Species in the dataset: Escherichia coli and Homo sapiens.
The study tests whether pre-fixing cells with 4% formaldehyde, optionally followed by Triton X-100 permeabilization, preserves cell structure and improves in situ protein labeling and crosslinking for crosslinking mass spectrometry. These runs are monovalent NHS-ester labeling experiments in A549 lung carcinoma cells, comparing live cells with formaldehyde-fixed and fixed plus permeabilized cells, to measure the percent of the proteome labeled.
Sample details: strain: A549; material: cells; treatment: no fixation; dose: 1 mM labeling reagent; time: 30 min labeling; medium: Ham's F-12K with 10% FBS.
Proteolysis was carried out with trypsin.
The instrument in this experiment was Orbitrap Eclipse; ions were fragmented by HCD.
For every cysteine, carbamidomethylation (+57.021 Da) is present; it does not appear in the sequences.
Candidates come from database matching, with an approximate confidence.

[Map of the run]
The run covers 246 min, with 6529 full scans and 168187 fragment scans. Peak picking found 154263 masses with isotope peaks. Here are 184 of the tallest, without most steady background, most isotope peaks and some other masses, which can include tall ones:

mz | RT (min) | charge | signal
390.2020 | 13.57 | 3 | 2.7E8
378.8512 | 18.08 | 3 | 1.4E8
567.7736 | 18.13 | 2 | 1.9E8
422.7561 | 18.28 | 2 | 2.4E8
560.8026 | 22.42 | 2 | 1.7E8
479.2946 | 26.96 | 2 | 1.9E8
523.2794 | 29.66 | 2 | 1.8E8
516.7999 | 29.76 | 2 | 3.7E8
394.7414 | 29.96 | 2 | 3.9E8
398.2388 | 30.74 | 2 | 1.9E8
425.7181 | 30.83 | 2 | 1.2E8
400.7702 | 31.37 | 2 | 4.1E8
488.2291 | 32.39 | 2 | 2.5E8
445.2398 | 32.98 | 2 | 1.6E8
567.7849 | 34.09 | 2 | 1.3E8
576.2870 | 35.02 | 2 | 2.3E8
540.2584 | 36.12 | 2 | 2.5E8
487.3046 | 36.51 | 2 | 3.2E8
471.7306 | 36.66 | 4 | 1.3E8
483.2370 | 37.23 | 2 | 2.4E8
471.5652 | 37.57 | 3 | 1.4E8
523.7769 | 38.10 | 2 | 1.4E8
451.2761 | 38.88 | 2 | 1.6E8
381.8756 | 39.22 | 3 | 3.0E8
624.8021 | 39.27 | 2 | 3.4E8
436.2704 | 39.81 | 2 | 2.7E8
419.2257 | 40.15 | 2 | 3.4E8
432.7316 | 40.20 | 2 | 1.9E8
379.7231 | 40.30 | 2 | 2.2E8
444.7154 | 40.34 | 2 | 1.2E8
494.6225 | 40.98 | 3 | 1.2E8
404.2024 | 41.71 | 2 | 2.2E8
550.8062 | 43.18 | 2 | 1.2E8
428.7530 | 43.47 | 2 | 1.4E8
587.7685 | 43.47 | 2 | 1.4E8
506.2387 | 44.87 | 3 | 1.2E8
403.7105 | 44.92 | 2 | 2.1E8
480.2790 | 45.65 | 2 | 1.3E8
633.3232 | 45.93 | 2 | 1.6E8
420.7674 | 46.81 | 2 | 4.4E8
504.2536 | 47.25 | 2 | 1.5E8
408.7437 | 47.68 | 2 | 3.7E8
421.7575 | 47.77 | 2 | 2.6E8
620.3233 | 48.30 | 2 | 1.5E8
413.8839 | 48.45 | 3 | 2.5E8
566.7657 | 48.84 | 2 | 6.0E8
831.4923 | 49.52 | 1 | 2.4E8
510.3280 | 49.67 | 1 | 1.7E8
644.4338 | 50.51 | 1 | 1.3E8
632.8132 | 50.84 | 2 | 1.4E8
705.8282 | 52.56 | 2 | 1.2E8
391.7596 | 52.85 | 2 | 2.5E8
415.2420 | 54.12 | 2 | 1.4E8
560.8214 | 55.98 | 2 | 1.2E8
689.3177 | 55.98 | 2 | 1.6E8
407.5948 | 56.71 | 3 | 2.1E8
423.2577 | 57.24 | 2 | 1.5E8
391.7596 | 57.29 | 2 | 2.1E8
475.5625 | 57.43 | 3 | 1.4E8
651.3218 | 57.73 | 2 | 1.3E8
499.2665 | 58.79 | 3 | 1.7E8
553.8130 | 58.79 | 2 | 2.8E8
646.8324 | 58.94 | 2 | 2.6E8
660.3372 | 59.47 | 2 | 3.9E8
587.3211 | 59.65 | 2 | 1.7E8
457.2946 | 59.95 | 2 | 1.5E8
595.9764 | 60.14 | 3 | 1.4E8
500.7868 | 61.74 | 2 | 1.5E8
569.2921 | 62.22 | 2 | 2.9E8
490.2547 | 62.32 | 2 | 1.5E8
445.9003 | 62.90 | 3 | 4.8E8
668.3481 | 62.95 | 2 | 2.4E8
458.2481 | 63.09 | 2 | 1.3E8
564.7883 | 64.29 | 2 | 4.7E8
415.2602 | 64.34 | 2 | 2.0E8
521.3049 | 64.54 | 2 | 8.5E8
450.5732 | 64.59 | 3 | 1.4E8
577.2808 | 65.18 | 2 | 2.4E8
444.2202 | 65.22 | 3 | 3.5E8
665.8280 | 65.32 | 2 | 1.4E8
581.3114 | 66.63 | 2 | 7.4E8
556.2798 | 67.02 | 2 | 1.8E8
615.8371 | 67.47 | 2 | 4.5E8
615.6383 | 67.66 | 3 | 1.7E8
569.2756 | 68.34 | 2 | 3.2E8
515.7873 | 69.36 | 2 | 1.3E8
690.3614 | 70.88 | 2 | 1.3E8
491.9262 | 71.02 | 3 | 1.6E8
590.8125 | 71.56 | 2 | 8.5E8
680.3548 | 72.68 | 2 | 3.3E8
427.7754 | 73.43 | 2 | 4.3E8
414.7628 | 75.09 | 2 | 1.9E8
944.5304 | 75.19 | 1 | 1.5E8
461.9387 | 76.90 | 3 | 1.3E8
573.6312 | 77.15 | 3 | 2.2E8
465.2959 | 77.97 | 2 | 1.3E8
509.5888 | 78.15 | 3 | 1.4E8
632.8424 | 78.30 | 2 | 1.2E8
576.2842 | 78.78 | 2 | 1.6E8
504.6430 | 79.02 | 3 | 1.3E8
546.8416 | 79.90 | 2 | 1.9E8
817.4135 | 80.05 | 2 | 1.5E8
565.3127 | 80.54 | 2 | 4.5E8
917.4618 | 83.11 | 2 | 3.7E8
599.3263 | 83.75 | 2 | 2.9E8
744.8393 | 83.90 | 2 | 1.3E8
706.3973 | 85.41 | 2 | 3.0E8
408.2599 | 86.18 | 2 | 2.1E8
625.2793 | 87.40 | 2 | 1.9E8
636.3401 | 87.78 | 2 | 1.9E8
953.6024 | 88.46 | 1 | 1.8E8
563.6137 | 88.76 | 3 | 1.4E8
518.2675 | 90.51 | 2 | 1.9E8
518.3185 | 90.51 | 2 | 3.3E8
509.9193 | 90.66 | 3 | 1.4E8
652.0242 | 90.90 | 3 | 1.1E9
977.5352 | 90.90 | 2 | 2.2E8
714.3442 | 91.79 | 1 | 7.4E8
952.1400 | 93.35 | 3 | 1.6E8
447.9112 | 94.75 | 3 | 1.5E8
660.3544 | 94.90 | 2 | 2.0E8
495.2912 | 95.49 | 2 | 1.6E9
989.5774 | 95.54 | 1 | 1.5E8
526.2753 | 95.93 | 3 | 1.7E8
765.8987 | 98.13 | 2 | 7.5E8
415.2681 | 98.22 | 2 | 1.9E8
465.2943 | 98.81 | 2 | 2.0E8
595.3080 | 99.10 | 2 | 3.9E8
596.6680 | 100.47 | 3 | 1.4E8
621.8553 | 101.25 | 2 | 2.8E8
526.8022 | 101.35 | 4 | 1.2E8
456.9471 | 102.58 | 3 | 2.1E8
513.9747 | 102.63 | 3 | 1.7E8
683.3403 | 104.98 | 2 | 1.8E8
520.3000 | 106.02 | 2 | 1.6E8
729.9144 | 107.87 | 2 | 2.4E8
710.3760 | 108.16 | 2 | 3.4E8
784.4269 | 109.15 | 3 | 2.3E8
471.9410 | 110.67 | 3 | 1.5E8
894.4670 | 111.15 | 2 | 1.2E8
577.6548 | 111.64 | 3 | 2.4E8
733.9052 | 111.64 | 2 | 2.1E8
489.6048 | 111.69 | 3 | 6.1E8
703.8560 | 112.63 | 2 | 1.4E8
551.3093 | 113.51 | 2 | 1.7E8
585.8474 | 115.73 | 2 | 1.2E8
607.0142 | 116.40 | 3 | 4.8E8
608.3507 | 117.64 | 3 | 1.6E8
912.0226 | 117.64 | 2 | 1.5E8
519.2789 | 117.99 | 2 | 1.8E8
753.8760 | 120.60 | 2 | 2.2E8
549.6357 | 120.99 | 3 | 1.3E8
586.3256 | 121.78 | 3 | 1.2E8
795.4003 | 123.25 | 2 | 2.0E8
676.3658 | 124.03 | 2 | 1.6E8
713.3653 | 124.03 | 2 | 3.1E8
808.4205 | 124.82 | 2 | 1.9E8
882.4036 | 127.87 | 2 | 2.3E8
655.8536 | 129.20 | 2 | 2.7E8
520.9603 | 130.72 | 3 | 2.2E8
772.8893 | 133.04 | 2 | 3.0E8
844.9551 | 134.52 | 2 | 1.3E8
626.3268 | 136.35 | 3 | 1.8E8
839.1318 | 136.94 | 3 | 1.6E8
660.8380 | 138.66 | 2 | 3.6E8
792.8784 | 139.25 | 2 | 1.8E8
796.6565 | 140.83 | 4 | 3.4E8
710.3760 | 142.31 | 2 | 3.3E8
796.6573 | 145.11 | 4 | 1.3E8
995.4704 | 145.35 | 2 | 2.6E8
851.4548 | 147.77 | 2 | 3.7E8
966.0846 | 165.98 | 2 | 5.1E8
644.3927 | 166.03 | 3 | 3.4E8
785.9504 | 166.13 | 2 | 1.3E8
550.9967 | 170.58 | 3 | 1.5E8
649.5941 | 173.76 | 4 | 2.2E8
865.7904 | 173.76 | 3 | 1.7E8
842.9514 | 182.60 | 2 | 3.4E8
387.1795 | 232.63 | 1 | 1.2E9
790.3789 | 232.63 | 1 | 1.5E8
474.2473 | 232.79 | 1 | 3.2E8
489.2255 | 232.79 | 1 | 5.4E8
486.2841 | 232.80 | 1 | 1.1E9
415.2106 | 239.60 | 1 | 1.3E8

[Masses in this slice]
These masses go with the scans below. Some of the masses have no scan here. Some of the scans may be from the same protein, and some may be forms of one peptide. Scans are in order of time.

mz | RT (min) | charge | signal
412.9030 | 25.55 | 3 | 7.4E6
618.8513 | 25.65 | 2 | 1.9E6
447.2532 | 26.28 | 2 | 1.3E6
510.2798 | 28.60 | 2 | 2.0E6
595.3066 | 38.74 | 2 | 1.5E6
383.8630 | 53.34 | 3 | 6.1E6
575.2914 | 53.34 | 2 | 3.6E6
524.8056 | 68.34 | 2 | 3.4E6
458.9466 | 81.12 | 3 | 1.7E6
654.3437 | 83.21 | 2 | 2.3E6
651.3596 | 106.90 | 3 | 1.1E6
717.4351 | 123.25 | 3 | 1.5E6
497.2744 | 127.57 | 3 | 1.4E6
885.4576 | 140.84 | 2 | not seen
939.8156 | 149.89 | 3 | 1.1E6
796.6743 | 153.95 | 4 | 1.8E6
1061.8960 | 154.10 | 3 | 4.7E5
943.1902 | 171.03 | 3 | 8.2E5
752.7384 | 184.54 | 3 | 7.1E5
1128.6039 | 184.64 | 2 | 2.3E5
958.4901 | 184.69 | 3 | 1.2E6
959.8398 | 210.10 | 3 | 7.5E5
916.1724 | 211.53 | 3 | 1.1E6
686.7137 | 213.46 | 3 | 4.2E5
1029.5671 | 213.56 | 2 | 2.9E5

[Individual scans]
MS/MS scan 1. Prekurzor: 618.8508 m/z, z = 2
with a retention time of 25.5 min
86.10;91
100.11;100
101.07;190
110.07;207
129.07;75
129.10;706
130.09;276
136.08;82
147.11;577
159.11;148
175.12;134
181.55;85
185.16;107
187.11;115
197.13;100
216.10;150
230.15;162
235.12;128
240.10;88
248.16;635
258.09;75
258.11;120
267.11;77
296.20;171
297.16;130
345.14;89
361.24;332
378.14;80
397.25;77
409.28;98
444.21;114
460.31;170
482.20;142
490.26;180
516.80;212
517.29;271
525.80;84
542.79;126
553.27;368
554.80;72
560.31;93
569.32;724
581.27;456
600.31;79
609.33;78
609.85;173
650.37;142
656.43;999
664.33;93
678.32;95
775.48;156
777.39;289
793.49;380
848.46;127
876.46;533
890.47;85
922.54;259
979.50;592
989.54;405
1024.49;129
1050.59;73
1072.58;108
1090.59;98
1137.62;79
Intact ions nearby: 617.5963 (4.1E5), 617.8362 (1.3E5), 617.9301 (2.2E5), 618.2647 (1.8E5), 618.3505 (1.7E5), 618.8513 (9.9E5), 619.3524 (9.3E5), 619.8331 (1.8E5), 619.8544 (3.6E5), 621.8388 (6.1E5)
Proposed peptide: VSQEHPVVLTK (99%)
Source protein: Carbamoyl-phosphate synthase [ammonia], mitochondrial (CPS1, P31327)
Peak identities:
m/z 86.10: L/I immonium
m/z 101.07: Q immonium
m/z 110.07: H immonium
m/z 129.10: y1-H2O
m/z 130.09: y1-NH3
m/z 147.11: y1
m/z 159.11: a2
m/z 187.11: b2
m/z 197.13: int. PV
m/z 216.10: int. SQ
m/z 230.15: y2-H2O
m/z 235.12: int. HP
m/z 240.10: int. QE-H2O
m/z 248.16: y2
m/z 258.11: int. QE
m/z 267.11: int. EH
m/z 296.20: int. PVV
m/z 297.16: b3-H2O
m/z 345.14: int. SQE
m/z 361.24: y3
m/z 397.25: y7^2+
m/z 409.28: int. PVVL
m/z 444.21: b4
m/z 460.31: y4
m/z 482.20: int. SQEH
m/z 516.80: y9-H2O^2+
m/z 517.29: y9-NH3^2+
m/z 525.80: y9^2+
m/z 553.27: a5
m/z 560.31: y10-H2O^2+
m/z 569.32: y10^2+
m/z 581.27: b5
m/z 609.85: p-H2O^2+
m/z 656.43: y6
m/z 678.32: b6
m/z 775.48: y7-H2O
m/z 777.39: b7
m/z 793.49: y7
m/z 848.46: a8
m/z 876.46: b8
m/z 922.54: y8
m/z 989.54: b9
m/z 1050.59: y9
m/z 1072.58: b10-H2O
m/z 1090.59: b10
m/z 1137.62: y10

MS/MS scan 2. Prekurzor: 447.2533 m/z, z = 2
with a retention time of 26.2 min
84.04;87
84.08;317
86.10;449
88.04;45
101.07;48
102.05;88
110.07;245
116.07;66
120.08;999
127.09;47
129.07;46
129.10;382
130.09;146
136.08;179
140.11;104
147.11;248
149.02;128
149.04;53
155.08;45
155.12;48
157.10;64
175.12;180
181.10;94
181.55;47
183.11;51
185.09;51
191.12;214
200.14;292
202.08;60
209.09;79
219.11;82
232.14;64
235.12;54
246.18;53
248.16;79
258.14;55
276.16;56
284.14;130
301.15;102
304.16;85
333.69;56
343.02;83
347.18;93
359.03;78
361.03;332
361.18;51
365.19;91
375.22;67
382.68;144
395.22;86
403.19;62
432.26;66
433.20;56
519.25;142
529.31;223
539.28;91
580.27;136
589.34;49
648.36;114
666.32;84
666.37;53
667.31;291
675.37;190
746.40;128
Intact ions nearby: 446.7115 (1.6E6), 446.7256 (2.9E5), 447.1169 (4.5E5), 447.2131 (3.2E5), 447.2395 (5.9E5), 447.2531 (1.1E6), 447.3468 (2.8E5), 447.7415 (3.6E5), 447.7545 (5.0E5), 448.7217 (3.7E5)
Proposed peptide: NIHPWVK (99%)
Source protein: Carbamoyl-phosphate synthase [ammonia], mitochondrial (CPS1, P31327)
Peak identities:
m/z 84.08: K-NH3 immonium
m/z 86.10: L/I immonium
m/z 110.07: H immonium
m/z 129.10: y1-H2O
m/z 130.09: y1-NH3
m/z 147.11: y1
m/z 200.14: a2
m/z 246.18: y2
m/z 333.69: y5^2+
m/z 347.18: b3-H2O
m/z 365.19: b3
m/z 432.26: y3
m/z 529.31: y4
m/z 666.37: y5
Probable co-eluting peptide: FASNVVEK, charge 2, m/z 447.24; its peaks: b2 219.11, y2 276.16, y3 375.22, b5 519.25, y6 675.37, y7 746.40

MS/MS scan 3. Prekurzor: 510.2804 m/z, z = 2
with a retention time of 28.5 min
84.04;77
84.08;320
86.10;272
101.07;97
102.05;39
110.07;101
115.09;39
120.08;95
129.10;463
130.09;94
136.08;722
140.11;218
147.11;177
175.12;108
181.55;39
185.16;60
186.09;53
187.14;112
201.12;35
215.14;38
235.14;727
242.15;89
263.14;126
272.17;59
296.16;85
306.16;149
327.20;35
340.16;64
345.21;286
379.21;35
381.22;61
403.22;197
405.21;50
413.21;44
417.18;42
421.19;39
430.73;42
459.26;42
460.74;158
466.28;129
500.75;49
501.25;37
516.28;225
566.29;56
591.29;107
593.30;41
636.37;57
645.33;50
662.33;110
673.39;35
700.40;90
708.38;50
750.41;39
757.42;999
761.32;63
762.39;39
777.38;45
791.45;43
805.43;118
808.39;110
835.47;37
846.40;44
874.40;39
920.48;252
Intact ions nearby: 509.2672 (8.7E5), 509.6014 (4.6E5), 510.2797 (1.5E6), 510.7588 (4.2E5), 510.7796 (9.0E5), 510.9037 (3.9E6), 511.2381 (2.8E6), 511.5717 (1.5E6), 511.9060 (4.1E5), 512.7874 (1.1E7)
Proposed peptide: VYGK[+56.0262]GNPTK (90%)
Source protein: Carbamoyl-phosphate synthase [ammonia], mitochondrial (CPS1, P31327)
Peak identities:
m/z 84.08: K-NH3 immonium
m/z 129.10: y1-H2O
m/z 130.09: y1-NH3
m/z 136.08: Y immonium
m/z 147.11: y1
m/z 235.14: a2
m/z 242.15: int. GK[+56.0262]
m/z 263.14: b2
m/z 327.20: y3-H2O
m/z 345.21: y3
m/z 379.21: y7^2+
m/z 405.21: int. YGK[+56.0262]
m/z 413.21: int. GK[+56.0262]GN
m/z 459.26: y4
m/z 460.74: y8^2+
m/z 516.28: y5
m/z 700.40: y6
m/z 757.42: y7
m/z 920.48: y8

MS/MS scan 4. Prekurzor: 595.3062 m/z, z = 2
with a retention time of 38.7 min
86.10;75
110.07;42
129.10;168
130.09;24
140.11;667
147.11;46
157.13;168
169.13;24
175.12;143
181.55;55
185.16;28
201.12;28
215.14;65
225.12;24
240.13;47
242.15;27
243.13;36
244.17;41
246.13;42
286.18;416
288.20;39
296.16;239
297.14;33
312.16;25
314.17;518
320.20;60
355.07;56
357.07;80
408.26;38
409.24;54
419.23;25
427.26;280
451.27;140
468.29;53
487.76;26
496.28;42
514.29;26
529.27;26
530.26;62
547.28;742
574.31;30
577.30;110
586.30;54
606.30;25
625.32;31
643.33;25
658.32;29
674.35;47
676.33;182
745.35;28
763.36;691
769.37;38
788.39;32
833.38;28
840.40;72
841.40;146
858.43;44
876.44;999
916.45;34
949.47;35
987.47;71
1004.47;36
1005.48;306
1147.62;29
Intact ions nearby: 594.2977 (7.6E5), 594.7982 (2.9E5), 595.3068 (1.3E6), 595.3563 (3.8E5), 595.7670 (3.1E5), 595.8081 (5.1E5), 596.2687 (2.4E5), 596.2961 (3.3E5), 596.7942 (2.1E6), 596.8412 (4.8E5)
Proposed peptide: K[+56.0262]ELSEPSSTR (90%)
Source protein: Carbamoyl-phosphate synthase [ammonia], mitochondrial (CPS1, P31327)
Peak identities:
m/z 86.10: L/I immonium
m/z 157.13: a1
m/z 175.12: y1
m/z 201.12: int. LS
m/z 215.14: int. EL-CO
m/z 225.12: int. EL-H2O
m/z 243.13: int. EL
m/z 286.18: a2
m/z 296.16: b2-H2O
m/z 297.14: b2-NH3
m/z 314.17: b2
m/z 409.24: b3-H2O
m/z 427.26: b3
m/z 496.28: b4-H2O
m/z 514.29: b4
m/z 529.27: y5-H2O
m/z 530.26: y5-NH3
m/z 547.28: y5
m/z 586.30: p-H2O^2+
m/z 625.32: b5-H2O
m/z 643.33: b5
m/z 658.32: y6-H2O
m/z 676.33: y6
m/z 745.35: y7-H2O
m/z 763.36: y7
m/z 858.43: y8-H2O
m/z 876.44: y8
m/z 987.47: y9-H2O
m/z 1005.48: y9

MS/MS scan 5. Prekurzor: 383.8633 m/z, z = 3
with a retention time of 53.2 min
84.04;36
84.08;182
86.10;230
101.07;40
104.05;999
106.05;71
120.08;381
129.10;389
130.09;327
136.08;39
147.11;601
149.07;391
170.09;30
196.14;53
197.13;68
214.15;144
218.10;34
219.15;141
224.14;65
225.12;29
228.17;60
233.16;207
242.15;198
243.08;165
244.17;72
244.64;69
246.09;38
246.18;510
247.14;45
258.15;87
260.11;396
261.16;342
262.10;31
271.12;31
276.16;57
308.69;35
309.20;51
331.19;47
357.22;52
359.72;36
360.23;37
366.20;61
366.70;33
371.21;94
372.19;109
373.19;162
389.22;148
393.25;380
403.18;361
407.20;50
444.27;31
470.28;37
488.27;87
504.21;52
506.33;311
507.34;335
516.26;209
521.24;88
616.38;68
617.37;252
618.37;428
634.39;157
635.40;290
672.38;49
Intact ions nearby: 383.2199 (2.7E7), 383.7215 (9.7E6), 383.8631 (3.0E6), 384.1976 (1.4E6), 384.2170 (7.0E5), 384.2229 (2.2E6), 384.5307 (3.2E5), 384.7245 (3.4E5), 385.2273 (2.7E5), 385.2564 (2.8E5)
Proposed peptide: MRDILNMEK (99%)
Source protein: Carbamoyl-phosphate synthase [ammonia], mitochondrial (CPS1, P31327)
Peak identities:
m/z 84.04: E-H2O immonium
m/z 84.08: K-NH3 immonium
m/z 86.10: L/I immonium
m/z 104.05: M immonium
m/z 129.10: y1-H2O
m/z 130.09: y1-NH3
m/z 147.11: y1
m/z 258.15: y2-H2O
m/z 271.12: b2-NH3
m/z 276.16: y2
m/z 403.18: b3
m/z 407.20: y3
m/z 488.27: a4
m/z 504.21: y4-NH3
m/z 516.26: b4
m/z 521.24: y4

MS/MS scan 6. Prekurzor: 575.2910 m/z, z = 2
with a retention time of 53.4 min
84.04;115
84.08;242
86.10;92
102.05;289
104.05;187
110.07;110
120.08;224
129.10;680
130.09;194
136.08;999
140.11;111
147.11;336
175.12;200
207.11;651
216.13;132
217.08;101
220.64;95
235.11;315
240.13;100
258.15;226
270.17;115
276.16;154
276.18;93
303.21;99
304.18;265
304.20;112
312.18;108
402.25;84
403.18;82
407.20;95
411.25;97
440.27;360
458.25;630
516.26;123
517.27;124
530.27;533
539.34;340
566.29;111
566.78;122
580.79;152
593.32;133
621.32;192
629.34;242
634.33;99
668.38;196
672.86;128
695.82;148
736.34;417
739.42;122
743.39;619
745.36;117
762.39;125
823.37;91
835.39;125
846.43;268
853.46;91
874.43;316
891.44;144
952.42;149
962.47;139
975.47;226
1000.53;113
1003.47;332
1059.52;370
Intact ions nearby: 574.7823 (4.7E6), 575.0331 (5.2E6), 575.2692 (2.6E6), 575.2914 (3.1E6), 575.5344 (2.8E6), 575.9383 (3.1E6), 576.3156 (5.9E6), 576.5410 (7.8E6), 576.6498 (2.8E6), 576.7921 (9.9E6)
The same neutral mass as scan 5, at another charge and at about the same time. The peaks in common include that scan's b3, b4, y1, y2 and y3.
Proposed peptide: MRDILNMEK (99%)
Source protein: Carbamoyl-phosphate synthase [ammonia], mitochondrial (CPS1, P31327)
Peak identities:
m/z 84.04: E-H2O immonium
m/z 84.08: K-NH3 immonium
m/z 86.10: L/I immonium
m/z 102.05: E immonium
m/z 104.05: M immonium
m/z 129.10: y1-H2O
m/z 130.09: y1-NH3
m/z 147.11: y1
m/z 258.15: y2-H2O
m/z 276.16: y2
m/z 403.18: b3
m/z 407.20: y3
m/z 516.26: b4
m/z 566.29: p-H2O^2+
m/z 566.78: p-NH3^2+
m/z 629.34: b5
m/z 743.39: b6
m/z 846.43: a7
m/z 874.43: b7
m/z 975.47: a8
m/z 1000.53: y8-H2O
m/z 1003.47: b8
Probable co-eluting peptide: AYVDDTPAEQMKAER, charge 3, m/z 575.27; its peaks: y1 175.12, b2 235.11, y5 634.33, y6 762.39, y7 891.44, y8 962.47, y9 1059.52

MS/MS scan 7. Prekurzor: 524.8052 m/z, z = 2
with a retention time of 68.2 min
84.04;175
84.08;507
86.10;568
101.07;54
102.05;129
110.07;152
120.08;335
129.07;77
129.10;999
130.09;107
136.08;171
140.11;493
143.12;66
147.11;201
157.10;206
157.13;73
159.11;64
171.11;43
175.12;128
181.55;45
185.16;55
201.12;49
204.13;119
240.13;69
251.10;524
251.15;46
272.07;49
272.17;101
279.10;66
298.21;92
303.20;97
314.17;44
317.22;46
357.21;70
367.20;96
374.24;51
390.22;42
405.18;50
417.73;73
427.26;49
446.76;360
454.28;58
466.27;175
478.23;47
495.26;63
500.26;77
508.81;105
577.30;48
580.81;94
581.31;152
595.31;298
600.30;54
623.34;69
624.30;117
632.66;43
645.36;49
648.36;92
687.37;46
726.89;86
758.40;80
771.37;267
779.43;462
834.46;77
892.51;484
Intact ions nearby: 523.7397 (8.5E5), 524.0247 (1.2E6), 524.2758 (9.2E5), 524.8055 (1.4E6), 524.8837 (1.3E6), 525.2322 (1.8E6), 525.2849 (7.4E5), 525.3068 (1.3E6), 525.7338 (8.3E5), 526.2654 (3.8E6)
Proposed peptide: GVLK[+56.0262]EYGVK (90%)
Source protein: Carbamoyl-phosphate synthase [ammonia], mitochondrial (CPS1, P31327)
Peak identities:
m/z 84.04: E-H2O immonium
m/z 84.08: K-NH3 immonium
m/z 86.10: L/I immonium
m/z 102.05: E immonium
m/z 129.10: a2
m/z 130.09: y1-NH3
m/z 136.08: Y immonium
m/z 147.11: y1
m/z 157.10: b2
m/z 298.21: int. LK[+56.0262]
m/z 303.20: y3
m/z 314.17: int. K[+56.0262]E
m/z 390.22: y6^2+
m/z 427.26: int. LK[+56.0262]E
m/z 446.76: y7^2+
m/z 466.27: y4
m/z 577.30: y5-H2O
m/z 595.31: y5
m/z 779.43: y6
m/z 892.51: y7

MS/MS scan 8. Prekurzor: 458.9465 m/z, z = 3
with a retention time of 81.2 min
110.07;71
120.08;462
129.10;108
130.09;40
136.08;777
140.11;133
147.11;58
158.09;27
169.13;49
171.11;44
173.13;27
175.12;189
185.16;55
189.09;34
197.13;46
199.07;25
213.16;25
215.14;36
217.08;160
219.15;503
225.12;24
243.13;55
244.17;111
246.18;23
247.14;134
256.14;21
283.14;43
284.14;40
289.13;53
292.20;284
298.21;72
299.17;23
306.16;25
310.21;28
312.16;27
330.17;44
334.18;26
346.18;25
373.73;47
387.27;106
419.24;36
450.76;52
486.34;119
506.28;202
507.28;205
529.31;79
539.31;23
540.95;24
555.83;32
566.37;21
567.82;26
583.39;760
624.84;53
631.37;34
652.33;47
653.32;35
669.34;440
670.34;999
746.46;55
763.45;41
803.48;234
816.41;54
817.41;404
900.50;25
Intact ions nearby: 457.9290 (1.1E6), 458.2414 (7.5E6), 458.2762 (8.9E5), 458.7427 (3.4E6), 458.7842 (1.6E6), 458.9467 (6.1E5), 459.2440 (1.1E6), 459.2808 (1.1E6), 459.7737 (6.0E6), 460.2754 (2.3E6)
Proposed peptide: LK[+56.0262]K[+56.0262]NIHPWVK (40%)
Source protein: Carbamoyl-phosphate synthase [ammonia], mitochondrial (CPS1, P31327), if the peptide is right
Peak identities:
m/z 110.07: H immonium
m/z 129.10: y1-H2O
m/z 130.09: y1-NH3
m/z 147.11: y1
m/z 246.18: y2
m/z 298.21: b2
m/z 529.31: y4
m/z 539.31: y8^2+
m/z 631.37: y9^2+

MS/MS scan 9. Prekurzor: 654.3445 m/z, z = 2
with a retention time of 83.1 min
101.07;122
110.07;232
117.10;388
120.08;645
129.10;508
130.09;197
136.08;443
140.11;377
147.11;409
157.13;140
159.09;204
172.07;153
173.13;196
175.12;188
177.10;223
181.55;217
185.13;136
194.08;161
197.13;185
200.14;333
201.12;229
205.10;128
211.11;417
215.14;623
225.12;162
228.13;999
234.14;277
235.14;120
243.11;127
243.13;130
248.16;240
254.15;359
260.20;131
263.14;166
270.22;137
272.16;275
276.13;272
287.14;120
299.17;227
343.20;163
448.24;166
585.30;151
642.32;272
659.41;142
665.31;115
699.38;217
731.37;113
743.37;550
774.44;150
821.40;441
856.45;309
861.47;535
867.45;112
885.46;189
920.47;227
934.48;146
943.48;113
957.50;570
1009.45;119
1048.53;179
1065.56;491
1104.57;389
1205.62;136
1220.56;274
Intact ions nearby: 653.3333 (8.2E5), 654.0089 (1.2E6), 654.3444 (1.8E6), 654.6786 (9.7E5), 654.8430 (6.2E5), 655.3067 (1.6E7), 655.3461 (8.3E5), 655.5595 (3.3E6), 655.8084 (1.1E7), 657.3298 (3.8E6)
Proposed peptide: EIGFSDK[+56.0262]QISK (90%)
Source protein: Carbamoyl-phosphate synthase [ammonia], mitochondrial (CPS1, P31327)
Peak identities:
m/z 101.07: Q immonium
m/z 120.08: F immonium
m/z 129.10: y1-H2O
m/z 130.09: y1-NH3
m/z 147.11: y1
m/z 215.14: a2
m/z 225.12: b2-H2O
m/z 234.14: y2
m/z 243.13: b2
m/z 272.16: a3
m/z 659.41: y5
m/z 774.44: y6
m/z 861.47: y7
m/z 1048.53: y9-NH3
m/z 1065.56: y9

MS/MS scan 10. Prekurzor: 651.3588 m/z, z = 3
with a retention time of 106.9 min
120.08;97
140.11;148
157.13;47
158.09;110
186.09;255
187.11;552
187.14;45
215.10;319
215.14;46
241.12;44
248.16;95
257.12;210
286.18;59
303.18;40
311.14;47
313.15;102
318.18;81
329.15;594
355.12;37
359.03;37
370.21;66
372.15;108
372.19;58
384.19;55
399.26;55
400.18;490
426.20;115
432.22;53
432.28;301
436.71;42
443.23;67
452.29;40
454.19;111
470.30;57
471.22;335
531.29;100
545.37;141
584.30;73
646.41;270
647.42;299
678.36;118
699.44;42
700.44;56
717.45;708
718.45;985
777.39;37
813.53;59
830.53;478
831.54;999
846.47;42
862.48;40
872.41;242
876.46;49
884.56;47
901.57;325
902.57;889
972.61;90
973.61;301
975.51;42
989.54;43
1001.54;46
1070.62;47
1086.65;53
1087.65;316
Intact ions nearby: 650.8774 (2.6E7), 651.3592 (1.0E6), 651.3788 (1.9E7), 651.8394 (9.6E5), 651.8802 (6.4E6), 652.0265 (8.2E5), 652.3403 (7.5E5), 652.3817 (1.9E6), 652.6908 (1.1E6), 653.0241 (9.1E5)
Proposed peptide: VSQEHPVVLTK[+56.0262]FVEGAR (40%)
Source protein: Carbamoyl-phosphate synthase [ammonia], mitochondrial (CPS1, P31327), if the peptide is right
Peak identities:
m/z 120.08: F immonium
m/z 158.09: y1-NH3
m/z 187.11: b2
m/z 303.18: y3
m/z 426.20: b4-H2O
m/z 432.22: y4
m/z 531.29: y5
m/z 678.36: y6
m/z 777.39: b7
m/z 862.48: y7
m/z 876.46: b8
m/z 989.54: b9

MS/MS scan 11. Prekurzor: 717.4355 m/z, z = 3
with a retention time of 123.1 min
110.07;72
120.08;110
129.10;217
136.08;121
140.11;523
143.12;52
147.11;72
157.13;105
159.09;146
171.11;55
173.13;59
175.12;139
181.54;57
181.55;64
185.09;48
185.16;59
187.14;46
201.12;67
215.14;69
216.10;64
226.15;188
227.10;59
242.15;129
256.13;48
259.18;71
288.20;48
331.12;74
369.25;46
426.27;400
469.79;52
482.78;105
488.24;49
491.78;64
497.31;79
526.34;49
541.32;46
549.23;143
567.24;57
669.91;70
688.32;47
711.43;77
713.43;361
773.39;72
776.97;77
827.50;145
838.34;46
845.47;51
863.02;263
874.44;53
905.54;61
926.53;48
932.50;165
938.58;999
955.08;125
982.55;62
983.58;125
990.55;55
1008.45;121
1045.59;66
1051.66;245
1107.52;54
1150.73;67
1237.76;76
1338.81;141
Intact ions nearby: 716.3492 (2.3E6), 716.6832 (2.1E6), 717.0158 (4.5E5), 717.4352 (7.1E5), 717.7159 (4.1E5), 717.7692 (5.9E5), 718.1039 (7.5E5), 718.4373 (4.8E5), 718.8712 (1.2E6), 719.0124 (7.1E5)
Proposed peptide: K[+56.0262]GK[+56.0262]ATTITSVLPKPALVASR (90%)
Source protein: Carbamoyl-phosphate synthase [ammonia], mitochondrial (CPS1, P31327)
Peak identities:
m/z 143.12: int. VA-CO
m/z 157.13: a1
m/z 171.11: int. VA
m/z 175.12: y1
m/z 187.14: int. TI-CO
m/z 215.14: int. TI
m/z 226.15: int. PK
m/z 242.15: b2
m/z 426.27: b3
m/z 469.79: y9^2+
m/z 491.78: b9-H2O^2+
m/z 497.31: b4
m/z 526.34: y10^2+
m/z 541.32: b10-H2O^2+
m/z 669.91: y13^2+
m/z 711.43: p-H2O^3+
m/z 713.43: y7
m/z 776.97: y15^2+
m/z 827.50: y16^2+
m/z 863.02: y17^2+
m/z 938.58: y9
m/z 955.08: y18^2+
m/z 982.55: b9-H2O
m/z 983.58: y19^2+
m/z 1051.66: y10
m/z 1150.73: y11
m/z 1237.76: y12
m/z 1338.81: y13

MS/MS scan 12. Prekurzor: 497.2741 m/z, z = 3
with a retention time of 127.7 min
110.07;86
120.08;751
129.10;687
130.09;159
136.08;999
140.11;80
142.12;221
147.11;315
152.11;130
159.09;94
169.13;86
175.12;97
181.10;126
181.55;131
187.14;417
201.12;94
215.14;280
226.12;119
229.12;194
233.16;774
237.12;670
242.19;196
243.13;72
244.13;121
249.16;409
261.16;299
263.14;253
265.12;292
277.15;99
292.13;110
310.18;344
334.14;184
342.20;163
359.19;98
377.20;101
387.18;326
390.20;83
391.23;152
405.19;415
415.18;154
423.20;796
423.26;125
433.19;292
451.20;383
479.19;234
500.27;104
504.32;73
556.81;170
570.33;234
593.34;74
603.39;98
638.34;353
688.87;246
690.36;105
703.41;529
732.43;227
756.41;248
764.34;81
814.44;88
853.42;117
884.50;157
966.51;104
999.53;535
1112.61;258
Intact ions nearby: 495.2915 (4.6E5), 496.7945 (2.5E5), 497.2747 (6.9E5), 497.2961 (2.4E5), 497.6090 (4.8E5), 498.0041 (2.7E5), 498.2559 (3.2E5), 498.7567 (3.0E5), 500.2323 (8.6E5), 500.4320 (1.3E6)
Proposed peptide: LTYIDKWFLYK (99%)
Source protein: Carbamoyl-phosphate synthase [ammonia], mitochondrial (CPS1, P31327)
Peak identities:
m/z 120.08: F immonium
m/z 129.10: y1-H2O
m/z 130.09: y1-NH3
m/z 136.08: Y immonium
m/z 147.11: y1
m/z 159.09: W immonium
m/z 187.14: a2
m/z 215.14: b2
m/z 277.15: y4-NH3^2+
m/z 310.18: y2
m/z 423.26: y3
m/z 500.27: y7^2+
m/z 556.81: y8^2+
m/z 570.33: y4
m/z 638.34: y9^2+
m/z 688.87: y10^2+
m/z 756.41: y5
m/z 884.50: y6
m/z 999.53: y7
m/z 1112.61: y8

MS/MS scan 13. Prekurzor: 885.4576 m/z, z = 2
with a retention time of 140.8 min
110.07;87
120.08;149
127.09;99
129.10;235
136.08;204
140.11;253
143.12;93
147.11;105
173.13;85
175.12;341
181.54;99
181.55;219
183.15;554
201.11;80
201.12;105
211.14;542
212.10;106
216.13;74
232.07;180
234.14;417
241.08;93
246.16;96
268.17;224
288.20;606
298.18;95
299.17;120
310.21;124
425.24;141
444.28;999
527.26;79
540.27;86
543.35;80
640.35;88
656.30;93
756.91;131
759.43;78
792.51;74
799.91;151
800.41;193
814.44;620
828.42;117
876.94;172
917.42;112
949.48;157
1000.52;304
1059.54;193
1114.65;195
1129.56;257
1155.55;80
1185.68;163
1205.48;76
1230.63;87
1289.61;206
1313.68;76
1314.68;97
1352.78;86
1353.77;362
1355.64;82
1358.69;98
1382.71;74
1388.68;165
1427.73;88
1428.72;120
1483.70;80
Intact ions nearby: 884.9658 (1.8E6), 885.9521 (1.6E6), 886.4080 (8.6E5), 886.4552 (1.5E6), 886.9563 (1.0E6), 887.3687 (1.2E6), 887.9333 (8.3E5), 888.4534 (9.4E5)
Proposed peptide: LPMNK[+56.0262]EWPSNLDLR as its M+1 isotope (90%)
Source protein: Carbamoyl-phosphate synthase [ammonia], mitochondrial (CPS1, P31327)
Peak identities:
m/z 175.12: y1
m/z 183.15: a2
m/z 211.14: b2
m/z 288.20: y2
m/z 527.26: int. PMNK[+56.0262]
m/z 640.35: b5
m/z 656.30: int. PMNK[+56.0262]E
m/z 814.44: y7
m/z 828.42: y13^2+
m/z 1000.52: y8
m/z 1129.56: y9
m/z 1313.68: y10
m/z 1314.68: y10 isotope
m/z 1427.73: y11
m/z 1428.72: y11 isotope

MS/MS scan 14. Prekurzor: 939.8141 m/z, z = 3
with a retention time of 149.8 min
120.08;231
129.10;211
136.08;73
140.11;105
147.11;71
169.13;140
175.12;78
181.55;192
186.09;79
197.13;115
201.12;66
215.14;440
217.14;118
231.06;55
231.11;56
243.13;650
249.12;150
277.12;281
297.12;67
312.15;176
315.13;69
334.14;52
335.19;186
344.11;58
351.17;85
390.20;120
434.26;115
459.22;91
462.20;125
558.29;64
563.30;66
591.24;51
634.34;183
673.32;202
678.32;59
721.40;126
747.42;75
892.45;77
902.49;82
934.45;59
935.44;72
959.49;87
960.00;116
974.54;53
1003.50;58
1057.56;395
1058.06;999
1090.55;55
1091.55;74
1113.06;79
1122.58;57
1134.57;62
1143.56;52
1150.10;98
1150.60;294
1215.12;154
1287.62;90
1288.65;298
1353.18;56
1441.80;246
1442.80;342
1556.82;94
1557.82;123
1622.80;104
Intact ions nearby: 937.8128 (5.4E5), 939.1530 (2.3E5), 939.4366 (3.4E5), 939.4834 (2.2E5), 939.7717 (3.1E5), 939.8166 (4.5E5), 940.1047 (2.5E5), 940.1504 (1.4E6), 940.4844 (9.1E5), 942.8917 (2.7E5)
Proposed peptide: IEFEGQPVDFVDPNKQNLIAEVSTK (99%)
Source protein: Carbamoyl-phosphate synthase [ammonia], mitochondrial (CPS1, P31327)
Peak identities:
m/z 120.08: F immonium
m/z 129.10: y1-H2O
m/z 147.11: y1
m/z 215.14: a2
m/z 243.13: b2
m/z 297.12: int. EGQ-H2O
m/z 312.15: int. PVD
m/z 315.13: int. EGQ
m/z 334.14: int. FEG
m/z 335.19: y3
m/z 390.20: b3
m/z 434.26: y4
m/z 459.22: int. PVDF
m/z 462.20: int. FEGQ
m/z 558.29: int. PVDFV
m/z 563.30: y5
m/z 634.34: y6
m/z 673.32: int. PVDFVD
m/z 721.40: y13^2+
m/z 747.42: y7
m/z 959.49: y17^2+
m/z 960.00: y17^2+ isotope
m/z 974.54: y9
m/z 1057.56: y19^2+
m/z 1150.10: y21^2+
m/z 1441.80: y13
m/z 1442.80: y13 isotope
m/z 1556.82: y14
m/z 1557.82: y14 isotope

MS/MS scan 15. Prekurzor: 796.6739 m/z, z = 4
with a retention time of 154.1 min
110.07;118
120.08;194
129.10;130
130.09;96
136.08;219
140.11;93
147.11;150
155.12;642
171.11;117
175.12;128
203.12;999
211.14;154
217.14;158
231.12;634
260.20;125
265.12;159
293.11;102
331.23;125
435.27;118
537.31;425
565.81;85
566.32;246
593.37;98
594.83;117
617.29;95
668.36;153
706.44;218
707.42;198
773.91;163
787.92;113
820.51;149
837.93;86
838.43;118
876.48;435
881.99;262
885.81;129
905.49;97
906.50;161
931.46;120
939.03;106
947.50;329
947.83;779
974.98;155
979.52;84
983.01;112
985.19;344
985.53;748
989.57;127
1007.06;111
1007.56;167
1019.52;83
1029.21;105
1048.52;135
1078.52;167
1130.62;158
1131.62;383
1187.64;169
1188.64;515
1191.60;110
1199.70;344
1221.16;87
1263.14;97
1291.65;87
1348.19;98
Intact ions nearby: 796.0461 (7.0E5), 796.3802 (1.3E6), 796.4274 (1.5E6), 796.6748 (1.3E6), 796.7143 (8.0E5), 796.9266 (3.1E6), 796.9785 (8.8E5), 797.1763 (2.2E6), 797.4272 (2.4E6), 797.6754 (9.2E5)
Proposed peptide: VMIGENVDEK[+56.0262]HLPTLDHPIIPADYVAIK (35%)
Source protein: Carbamoyl-phosphate synthase [ammonia], mitochondrial (CPS1, P31327), if the peptide is right
Peak identities:
m/z 110.07: H immonium
m/z 129.10: y1-H2O
m/z 130.09: y1-NH3
m/z 136.08: Y immonium
m/z 147.11: y1
m/z 203.12: a2
m/z 231.12: b2
m/z 260.20: y2
m/z 331.23: y3
m/z 435.27: int. K[+56.0262]HL
m/z 593.37: y5
m/z 617.29: int. PADYVA
m/z 876.48: y8
m/z 881.99: y16^2+
m/z 947.50: y25^3+
m/z 947.83: y25^3+ isotope
m/z 985.19: y26^3+
m/z 985.53: y26^3+ isotope
m/z 989.57: y9
m/z 1007.06: y18^2+
m/z 1007.56: y18^2+ isotope
m/z 1199.70: y11
m/z 1221.16: y21^2+

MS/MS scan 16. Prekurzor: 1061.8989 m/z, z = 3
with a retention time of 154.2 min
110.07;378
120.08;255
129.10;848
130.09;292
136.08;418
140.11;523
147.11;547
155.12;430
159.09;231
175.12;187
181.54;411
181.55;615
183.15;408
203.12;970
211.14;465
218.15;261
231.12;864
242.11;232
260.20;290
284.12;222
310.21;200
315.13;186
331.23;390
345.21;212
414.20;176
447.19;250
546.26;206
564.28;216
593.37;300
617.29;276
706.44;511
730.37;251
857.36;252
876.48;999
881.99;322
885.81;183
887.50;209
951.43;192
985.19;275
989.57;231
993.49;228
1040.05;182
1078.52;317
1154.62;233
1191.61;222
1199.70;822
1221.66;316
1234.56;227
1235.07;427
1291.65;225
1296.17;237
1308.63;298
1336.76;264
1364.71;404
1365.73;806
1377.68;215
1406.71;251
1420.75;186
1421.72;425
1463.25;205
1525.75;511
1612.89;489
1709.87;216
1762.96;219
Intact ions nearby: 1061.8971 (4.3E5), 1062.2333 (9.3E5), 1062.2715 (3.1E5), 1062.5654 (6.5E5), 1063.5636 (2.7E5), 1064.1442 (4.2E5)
Proposed peptide: VMIGENVDEK[+56.0262]HLPTLDHPIIPADYVAIK (30%)
Source protein: Carbamoyl-phosphate synthase [ammonia], mitochondrial (CPS1, P31327), if the peptide is right
Peak identities:
m/z 110.07: H immonium
m/z 129.10: y1-H2O
m/z 130.09: y1-NH3
m/z 136.08: Y immonium
m/z 147.11: y1
m/z 203.12: a2
m/z 231.12: b2
m/z 260.20: y2
m/z 284.12: int. PAD
m/z 331.23: y3
m/z 414.20: int. IGEN
m/z 447.19: int. PADY
m/z 546.26: int. PADYV
m/z 564.28: int. PTLDH
m/z 593.37: y5
m/z 617.29: int. PADYVA
m/z 876.48: y8
m/z 881.99: y16^2+
m/z 985.19: y26^3+
m/z 989.57: y9
m/z 1199.70: y11
m/z 1296.17: b23^2+
m/z 1308.63: b11
m/z 1336.76: y12
m/z 1420.75: y25^2+
m/z 1762.96: y16

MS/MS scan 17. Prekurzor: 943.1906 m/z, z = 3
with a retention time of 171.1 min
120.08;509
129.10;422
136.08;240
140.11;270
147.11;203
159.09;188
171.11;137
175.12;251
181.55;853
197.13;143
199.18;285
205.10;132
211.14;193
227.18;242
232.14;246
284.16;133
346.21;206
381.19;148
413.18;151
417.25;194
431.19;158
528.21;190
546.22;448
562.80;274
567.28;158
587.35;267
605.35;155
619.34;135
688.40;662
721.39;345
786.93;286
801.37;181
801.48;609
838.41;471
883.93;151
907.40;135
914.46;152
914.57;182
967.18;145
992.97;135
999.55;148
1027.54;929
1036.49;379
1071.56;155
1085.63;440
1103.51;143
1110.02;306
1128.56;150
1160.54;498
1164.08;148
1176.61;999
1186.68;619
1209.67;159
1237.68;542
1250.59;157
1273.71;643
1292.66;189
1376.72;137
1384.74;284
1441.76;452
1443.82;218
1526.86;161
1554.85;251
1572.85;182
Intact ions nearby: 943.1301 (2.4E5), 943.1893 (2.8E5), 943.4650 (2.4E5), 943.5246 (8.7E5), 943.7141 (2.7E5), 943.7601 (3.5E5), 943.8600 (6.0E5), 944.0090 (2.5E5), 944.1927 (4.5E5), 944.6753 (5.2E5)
Proposed peptide: ILESDRK[+56.0262]EPLFGISTGNLITGLAAGAK (90%)
Source protein: Carbamoyl-phosphate synthase [ammonia], mitochondrial (CPS1, P31327)
Peak identities:
m/z 120.08: F immonium
m/z 129.10: y1-H2O
m/z 147.11: y1
m/z 171.11: int. GI
m/z 199.18: a2
m/z 205.10: int. FG
m/z 211.14: int. PL
m/z 227.18: b2
m/z 346.21: y4
m/z 417.25: y5
m/z 562.80: b9^2+
m/z 587.35: y7
m/z 619.34: b10^2+
m/z 688.40: y8
m/z 721.39: b12^2+
m/z 801.48: y9
m/z 914.57: y10
m/z 999.55: a8
m/z 1027.54: b8
m/z 1085.63: y12
m/z 1186.68: y13
m/z 1237.68: b10
m/z 1273.71: y14
m/z 1384.74: b11
m/z 1441.76: b12
m/z 1443.82: y16
m/z 1526.86: a13
m/z 1554.85: b13

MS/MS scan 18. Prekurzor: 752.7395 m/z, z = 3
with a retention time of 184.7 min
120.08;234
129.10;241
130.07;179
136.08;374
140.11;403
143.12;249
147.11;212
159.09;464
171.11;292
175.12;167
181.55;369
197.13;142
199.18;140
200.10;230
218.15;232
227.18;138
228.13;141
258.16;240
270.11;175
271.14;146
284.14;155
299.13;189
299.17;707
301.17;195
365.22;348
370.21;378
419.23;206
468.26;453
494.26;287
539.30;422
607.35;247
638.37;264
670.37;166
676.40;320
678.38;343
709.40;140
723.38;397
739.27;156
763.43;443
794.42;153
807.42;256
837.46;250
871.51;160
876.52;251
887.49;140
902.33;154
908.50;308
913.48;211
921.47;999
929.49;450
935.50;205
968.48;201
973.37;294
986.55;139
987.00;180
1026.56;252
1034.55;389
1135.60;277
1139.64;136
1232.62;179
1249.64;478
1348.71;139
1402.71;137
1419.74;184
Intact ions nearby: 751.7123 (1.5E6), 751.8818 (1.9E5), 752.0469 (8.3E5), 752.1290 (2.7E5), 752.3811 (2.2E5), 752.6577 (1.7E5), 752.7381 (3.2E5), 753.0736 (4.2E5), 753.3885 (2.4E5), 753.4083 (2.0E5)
Proposed peptide: VAQAPWK[+56.0262]AVNTLNEALEFAK (90%)
Source protein: Carbamoyl-phosphate synthase [ammonia], mitochondrial (CPS1, P31327)
Peak identities:
m/z 120.08: F immonium
m/z 129.10: y1-H2O
m/z 143.12: a2
m/z 147.11: y1
m/z 159.09: W immonium
m/z 171.11: b2
m/z 200.10: int. AQ
m/z 218.15: y2
m/z 228.13: int. LN
m/z 271.14: int. AQA
m/z 284.14: int. PW
m/z 299.17: b3
m/z 365.22: y3
m/z 370.21: b4
m/z 419.23: b7^2+
m/z 468.26: int. PWK[+56.0262]
m/z 494.26: y4
m/z 539.30: int. APWK[+56.0262]
m/z 607.35: y5
m/z 638.37: int. PWK[+56.0262]AV
m/z 678.38: y6
m/z 807.42: y7
m/z 837.46: b7
m/z 908.50: b8
m/z 921.47: y8
m/z 935.50: y16-NH3^2+
m/z 1034.55: y9
m/z 1135.60: y10
m/z 1232.62: y11-NH3
m/z 1249.64: y11
m/z 1348.71: y12
m/z 1402.71: y13-NH3
m/z 1419.74: y13

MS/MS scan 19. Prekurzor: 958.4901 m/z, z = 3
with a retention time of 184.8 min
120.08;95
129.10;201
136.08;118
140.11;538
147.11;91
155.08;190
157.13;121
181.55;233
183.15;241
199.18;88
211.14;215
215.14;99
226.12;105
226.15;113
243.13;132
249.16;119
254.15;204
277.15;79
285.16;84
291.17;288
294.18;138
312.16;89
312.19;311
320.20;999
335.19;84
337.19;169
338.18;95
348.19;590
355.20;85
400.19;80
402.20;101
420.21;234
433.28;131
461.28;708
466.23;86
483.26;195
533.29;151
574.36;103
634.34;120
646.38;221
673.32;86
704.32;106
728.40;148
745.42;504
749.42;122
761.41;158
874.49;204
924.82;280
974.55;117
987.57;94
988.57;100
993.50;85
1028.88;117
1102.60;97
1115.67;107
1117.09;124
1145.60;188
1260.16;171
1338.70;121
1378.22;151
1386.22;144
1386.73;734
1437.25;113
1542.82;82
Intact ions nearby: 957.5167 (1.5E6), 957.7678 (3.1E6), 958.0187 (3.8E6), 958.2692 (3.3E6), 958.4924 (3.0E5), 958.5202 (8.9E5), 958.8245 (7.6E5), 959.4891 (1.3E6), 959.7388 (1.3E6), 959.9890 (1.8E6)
Proposed peptide: IEFEGQPVDFVDPNK[+56.0262]QNLIAEVSTK (30%)
Source protein: Carbamoyl-phosphate synthase [ammonia], mitochondrial (CPS1, P31327), if the peptide is right
Peak identities:
m/z 120.08: F immonium
m/z 129.10: y1-H2O
m/z 147.11: y1
m/z 215.14: a2
m/z 243.13: b2
m/z 335.19: y3
m/z 634.34: y6
m/z 704.32: b6
m/z 749.42: y13^2+
m/z 974.55: y9
m/z 1102.60: y10

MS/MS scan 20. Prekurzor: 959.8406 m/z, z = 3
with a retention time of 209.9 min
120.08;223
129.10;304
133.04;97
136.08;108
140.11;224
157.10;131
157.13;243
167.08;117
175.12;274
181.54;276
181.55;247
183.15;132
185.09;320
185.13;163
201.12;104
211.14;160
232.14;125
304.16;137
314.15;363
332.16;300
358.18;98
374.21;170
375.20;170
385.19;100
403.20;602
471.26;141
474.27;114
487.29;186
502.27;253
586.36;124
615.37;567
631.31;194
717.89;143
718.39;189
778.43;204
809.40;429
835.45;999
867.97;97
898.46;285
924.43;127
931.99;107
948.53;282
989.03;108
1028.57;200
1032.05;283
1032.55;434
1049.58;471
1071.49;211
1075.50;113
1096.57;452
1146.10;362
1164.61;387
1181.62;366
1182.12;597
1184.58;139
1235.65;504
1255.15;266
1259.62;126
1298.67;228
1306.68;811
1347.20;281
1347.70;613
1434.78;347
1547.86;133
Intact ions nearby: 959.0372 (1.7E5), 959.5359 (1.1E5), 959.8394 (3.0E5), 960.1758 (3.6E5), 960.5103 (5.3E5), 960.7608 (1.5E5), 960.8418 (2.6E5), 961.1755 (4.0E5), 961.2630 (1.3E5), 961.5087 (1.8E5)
Proposed peptide: IAPSFAVESIEDALKAADTIGYPVMIR (99%)
Source protein: Carbamoyl-phosphate synthase [ammonia], mitochondrial (CPS1, P31327)
Peak identities:
m/z 120.08: F immonium
m/z 136.08: Y immonium
m/z 157.10: int. PS-CO
m/z 157.13: a2
m/z 167.08: int. PS-H2O
m/z 175.12: y1
m/z 185.09: int. PS
m/z 185.13: b2
m/z 201.12: int. SI
m/z 314.15: int. PSF-H2O
m/z 332.16: int. PSF
m/z 403.20: int. APSF
m/z 502.27: int. PSFAV
m/z 615.37: y5
m/z 631.31: int. PSFAVE
m/z 717.89: y13^2+
m/z 718.39: y13^2+ isotope
m/z 778.43: y6
m/z 835.45: y7
m/z 898.46: y25^3+
m/z 931.99: y17^2+
m/z 948.53: y8
m/z 1032.05: y19^2+
m/z 1032.55: y9-NH3
m/z 1049.58: y9
m/z 1096.57: y20^2+
m/z 1146.10: y21^2+
m/z 1164.61: y10
m/z 1181.62: y22^2+
m/z 1182.12: y22^2+ isotope
m/z 1235.65: y11
m/z 1255.15: y23^2+
m/z 1259.62: b12
m/z 1298.67: y24^2+
m/z 1306.68: y12
m/z 1347.20: y25^2+
m/z 1347.70: y25^2+ isotope
m/z 1434.78: y13
m/z 1547.86: y14

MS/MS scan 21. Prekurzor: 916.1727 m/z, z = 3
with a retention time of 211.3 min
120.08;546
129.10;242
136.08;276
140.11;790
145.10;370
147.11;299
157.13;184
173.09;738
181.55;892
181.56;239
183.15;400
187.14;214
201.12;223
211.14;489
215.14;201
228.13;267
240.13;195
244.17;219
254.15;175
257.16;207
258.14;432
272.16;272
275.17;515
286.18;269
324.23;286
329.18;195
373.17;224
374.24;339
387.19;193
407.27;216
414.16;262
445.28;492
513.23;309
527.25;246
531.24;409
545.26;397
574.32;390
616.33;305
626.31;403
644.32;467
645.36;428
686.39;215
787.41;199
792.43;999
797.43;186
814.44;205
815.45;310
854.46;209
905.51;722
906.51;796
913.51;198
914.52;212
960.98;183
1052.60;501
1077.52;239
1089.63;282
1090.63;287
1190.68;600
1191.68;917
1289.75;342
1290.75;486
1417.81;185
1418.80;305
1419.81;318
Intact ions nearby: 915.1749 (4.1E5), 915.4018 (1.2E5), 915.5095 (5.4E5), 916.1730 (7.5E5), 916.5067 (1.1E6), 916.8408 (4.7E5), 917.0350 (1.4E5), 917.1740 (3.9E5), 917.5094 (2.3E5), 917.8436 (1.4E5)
Proposed peptide: TAVDSGIPLLTNFQVTK[+56.0262]LFAEAVQK (90%)
Source protein: Carbamoyl-phosphate synthase [ammonia], mitochondrial (CPS1, P31327)
Peak identities:
m/z 120.08: F immonium
m/z 129.10: y1-H2O
m/z 145.10: a2
m/z 147.11: y1
m/z 173.09: b2
m/z 183.15: int. IP-CO
m/z 187.14: int. LT-CO
m/z 201.12: int. VT
m/z 211.14: int. IP
m/z 215.14: int. LT
m/z 228.13: int. QV
m/z 244.17: a3
m/z 254.15: b3-H2O
m/z 257.16: y2-H2O
m/z 258.14: y2-NH3
m/z 272.16: b3
m/z 275.17: y2
m/z 286.18: int. TK[+56.0262]
m/z 324.23: int. IPL
m/z 329.18: int. LTN
m/z 373.17: int. AVDS
m/z 374.24: y3
m/z 387.19: b4
m/z 445.28: y4
m/z 513.23: b6-H2O
m/z 531.24: b6
m/z 574.32: y5
m/z 616.33: a7
m/z 626.31: b7-H2O
m/z 644.32: b7
m/z 645.36: y6
m/z 686.39: int. PLLTNF
m/z 792.43: y7
m/z 854.46: b9
m/z 905.51: y8
m/z 906.51: y8 isotope
m/z 1089.63: y9
m/z 1090.63: y9 isotope
m/z 1190.68: y10
m/z 1289.75: y11
m/z 1290.75: y11 isotope
m/z 1417.81: y12
m/z 1418.80: y12 isotope
m/z 1419.81: y12 2nd isotope

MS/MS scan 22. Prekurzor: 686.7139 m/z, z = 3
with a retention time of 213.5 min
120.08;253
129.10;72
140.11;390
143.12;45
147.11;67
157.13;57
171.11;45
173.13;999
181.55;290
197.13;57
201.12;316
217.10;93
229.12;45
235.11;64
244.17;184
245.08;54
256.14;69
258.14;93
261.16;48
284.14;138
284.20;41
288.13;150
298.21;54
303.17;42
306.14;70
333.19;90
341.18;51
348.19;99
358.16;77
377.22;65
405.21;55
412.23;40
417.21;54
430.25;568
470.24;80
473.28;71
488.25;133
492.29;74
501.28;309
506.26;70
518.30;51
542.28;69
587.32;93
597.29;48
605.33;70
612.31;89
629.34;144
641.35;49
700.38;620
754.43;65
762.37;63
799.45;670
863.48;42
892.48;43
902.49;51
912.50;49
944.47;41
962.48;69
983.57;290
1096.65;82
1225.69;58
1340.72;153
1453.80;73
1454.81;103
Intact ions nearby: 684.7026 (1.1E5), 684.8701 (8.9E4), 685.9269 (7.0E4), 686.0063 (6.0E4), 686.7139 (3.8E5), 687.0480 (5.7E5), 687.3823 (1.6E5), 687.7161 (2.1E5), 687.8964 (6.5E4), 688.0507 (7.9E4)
Proposed peptide: SIFSAVLDELK[+56.0262]VAQAPWK (90%)
Source protein: Carbamoyl-phosphate synthase [ammonia], mitochondrial (CPS1, P31327)
Peak identities:
m/z 120.08: F immonium
m/z 129.10: y1-H2O
m/z 143.12: int. AV-CO
m/z 147.11: y1
m/z 171.11: int. AV
m/z 173.13: a2
m/z 201.12: b2
m/z 217.10: int. FS-H2O
m/z 229.12: int. LD
m/z 235.11: int. FS
m/z 245.08: int. DE
m/z 256.14: int. PW-CO
m/z 258.14: int. SAV
m/z 261.16: int. IF
m/z 284.14: int. PW
m/z 284.20: int. K[+56.0262]V
m/z 288.13: int. FSA-H2O
m/z 298.21: int. LK[+56.0262]
m/z 306.14: int. FSA
m/z 333.19: y2
m/z 348.19: b3
m/z 358.16: int. LDE
m/z 405.21: int. FSAV
m/z 412.23: y3-H2O
m/z 417.21: b4-H2O
m/z 430.25: y3
m/z 488.25: b5-H2O
m/z 492.29: y8^2+
m/z 501.28: y4
m/z 506.26: b5
m/z 542.28: int. DELK[+56.0262]
m/z 587.32: b6-H2O
m/z 605.33: b6
m/z 612.31: y5-NH3
m/z 629.34: y5
m/z 700.38: y6
m/z 799.45: y7
m/z 863.48: b16^2+
m/z 944.47: b9-H2O
m/z 962.48: b9
m/z 983.57: y8
m/z 1096.65: y9
m/z 1225.69: y10
m/z 1340.72: y11
m/z 1453.80: y12
m/z 1454.81: y12 isotope

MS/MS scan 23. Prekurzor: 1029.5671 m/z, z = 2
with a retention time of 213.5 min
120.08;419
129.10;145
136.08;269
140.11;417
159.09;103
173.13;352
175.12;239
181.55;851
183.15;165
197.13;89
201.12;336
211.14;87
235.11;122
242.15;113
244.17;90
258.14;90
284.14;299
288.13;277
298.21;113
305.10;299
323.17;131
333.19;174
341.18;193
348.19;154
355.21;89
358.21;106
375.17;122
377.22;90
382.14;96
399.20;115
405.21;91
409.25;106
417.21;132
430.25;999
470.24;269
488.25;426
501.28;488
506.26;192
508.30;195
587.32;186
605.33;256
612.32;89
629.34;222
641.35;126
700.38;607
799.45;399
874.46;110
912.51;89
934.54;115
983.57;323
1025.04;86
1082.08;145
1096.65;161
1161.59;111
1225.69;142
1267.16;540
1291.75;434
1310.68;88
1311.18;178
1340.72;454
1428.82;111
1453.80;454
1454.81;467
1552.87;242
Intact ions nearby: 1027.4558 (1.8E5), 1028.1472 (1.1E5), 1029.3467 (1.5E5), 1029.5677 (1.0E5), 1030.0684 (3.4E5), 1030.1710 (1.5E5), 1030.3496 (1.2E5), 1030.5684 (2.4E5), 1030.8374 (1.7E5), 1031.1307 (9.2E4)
The same neutral mass as scan 22, in a different charge state and at about the same time. Shared peaks include scan 22's y5, y6, y7, y8, y9, y10, y11 and y12.
Proposed peptide: SIFSAVLDELK[+56.0262]VAQAPWK (90%)
Source protein: Carbamoyl-phosphate synthase [ammonia], mitochondrial (CPS1, P31327)
Peak identities:
m/z 120.08: F immonium
m/z 129.10: y1-H2O
m/z 159.09: W immonium
m/z 173.13: a2
m/z 201.12: b2
m/z 235.11: int. FS
m/z 258.14: int. SAV
m/z 284.14: int. PW
m/z 298.21: int. LK[+56.0262]
m/z 333.19: y2
m/z 348.19: b3
m/z 405.21: int. FSAV
m/z 417.21: b4-H2O
m/z 430.25: y3
m/z 488.25: b5-H2O
m/z 501.28: y4
m/z 506.26: b5
m/z 587.32: b6-H2O
m/z 605.33: b6
m/z 612.32: y5-NH3
m/z 629.34: y5
m/z 700.38: y6
m/z 799.45: y7
m/z 983.57: y8
m/z 1096.65: y9
m/z 1225.69: y10
m/z 1340.72: y11
m/z 1453.80: y12
m/z 1454.81: y12 isotope
m/z 1552.87: y13

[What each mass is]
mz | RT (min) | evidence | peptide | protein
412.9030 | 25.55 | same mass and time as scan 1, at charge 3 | VSQEHPVVLTK | CPS1
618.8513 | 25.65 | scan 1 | VSQEHPVVLTK | CPS1
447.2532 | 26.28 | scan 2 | NIHPWVK | CPS1
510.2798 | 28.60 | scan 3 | VYGK[+56.0262]GNPTK | CPS1
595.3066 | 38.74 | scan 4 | K[+56.0262]ELSEPSSTR | CPS1
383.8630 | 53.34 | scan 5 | MRDILNMEK | CPS1
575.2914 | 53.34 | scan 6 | MRDILNMEK | CPS1
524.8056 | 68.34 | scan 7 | GVLK[+56.0262]EYGVK | CPS1
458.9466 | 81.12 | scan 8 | LK[+56.0262]K[+56.0262]NIHPWVK (only a guess) | CPS1, if the peptide is right
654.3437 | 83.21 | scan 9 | EIGFSDK[+56.0262]QISK | CPS1
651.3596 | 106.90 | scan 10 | VSQEHPVVLTK[+56.0262]FVEGAR (only a guess) | CPS1, if the peptide is right
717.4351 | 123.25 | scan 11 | K[+56.0262]GK[+56.0262]ATTITSVLPKPALVASR | CPS1
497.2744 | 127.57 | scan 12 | LTYIDKWFLYK | CPS1
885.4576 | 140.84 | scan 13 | LPMNK[+56.0262]EWPSNLDLR as its M+1 isotope | CPS1
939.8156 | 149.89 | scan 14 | IEFEGQPVDFVDPNKQNLIAEVSTK | CPS1
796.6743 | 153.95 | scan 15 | VMIGENVDEK[+56.0262]HLPTLDHPIIPADYVAIK (only a guess) | CPS1, if the peptide is right
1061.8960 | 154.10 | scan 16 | VMIGENVDEK[+56.0262]HLPTLDHPIIPADYVAIK (only a guess) | CPS1, if the peptide is right
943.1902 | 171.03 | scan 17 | ILESDRK[+56.0262]EPLFGISTGNLITGLAAGAK | CPS1
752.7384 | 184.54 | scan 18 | VAQAPWK[+56.0262]AVNTLNEALEFAK | CPS1
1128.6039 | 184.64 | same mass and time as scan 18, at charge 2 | VAQAPWK[+56.0262]AVNTLNEALEFAK | CPS1
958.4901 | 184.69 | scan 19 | IEFEGQPVDFVDPNK[+56.0262]QNLIAEVSTK (only a guess) | CPS1, if the peptide is right
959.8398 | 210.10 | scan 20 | IAPSFAVESIEDALKAADTIGYPVMIR | CPS1
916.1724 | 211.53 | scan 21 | TAVDSGIPLLTNFQVTK[+56.0262]LFAEAVQK | CPS1
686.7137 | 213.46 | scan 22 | SIFSAVLDELK[+56.0262]VAQAPWK | CPS1
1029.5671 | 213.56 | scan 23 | SIFSAVLDELK[+56.0262]VAQAPWK | CPS1

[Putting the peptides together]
- Scans 1, 2, 3, 4, 5, 6, 7, 9, 11, 12, 13, 14, 17, 18, 20, 21, 22 and 23: 16 peptides of Carbamoyl-phosphate synthase [ammonia], mitochondrial (CPS1, P31327). These scans cover residues 183-207, 211-219, 281-307, 400-419, 524-532, 561-587, 827-850, 870-889, 909-919, 936-942, 1090-1120, 1158-1168 and 1455-1479 of its 1500 residues. Scans 8, 10, 15, 16 and 19 may belong here too.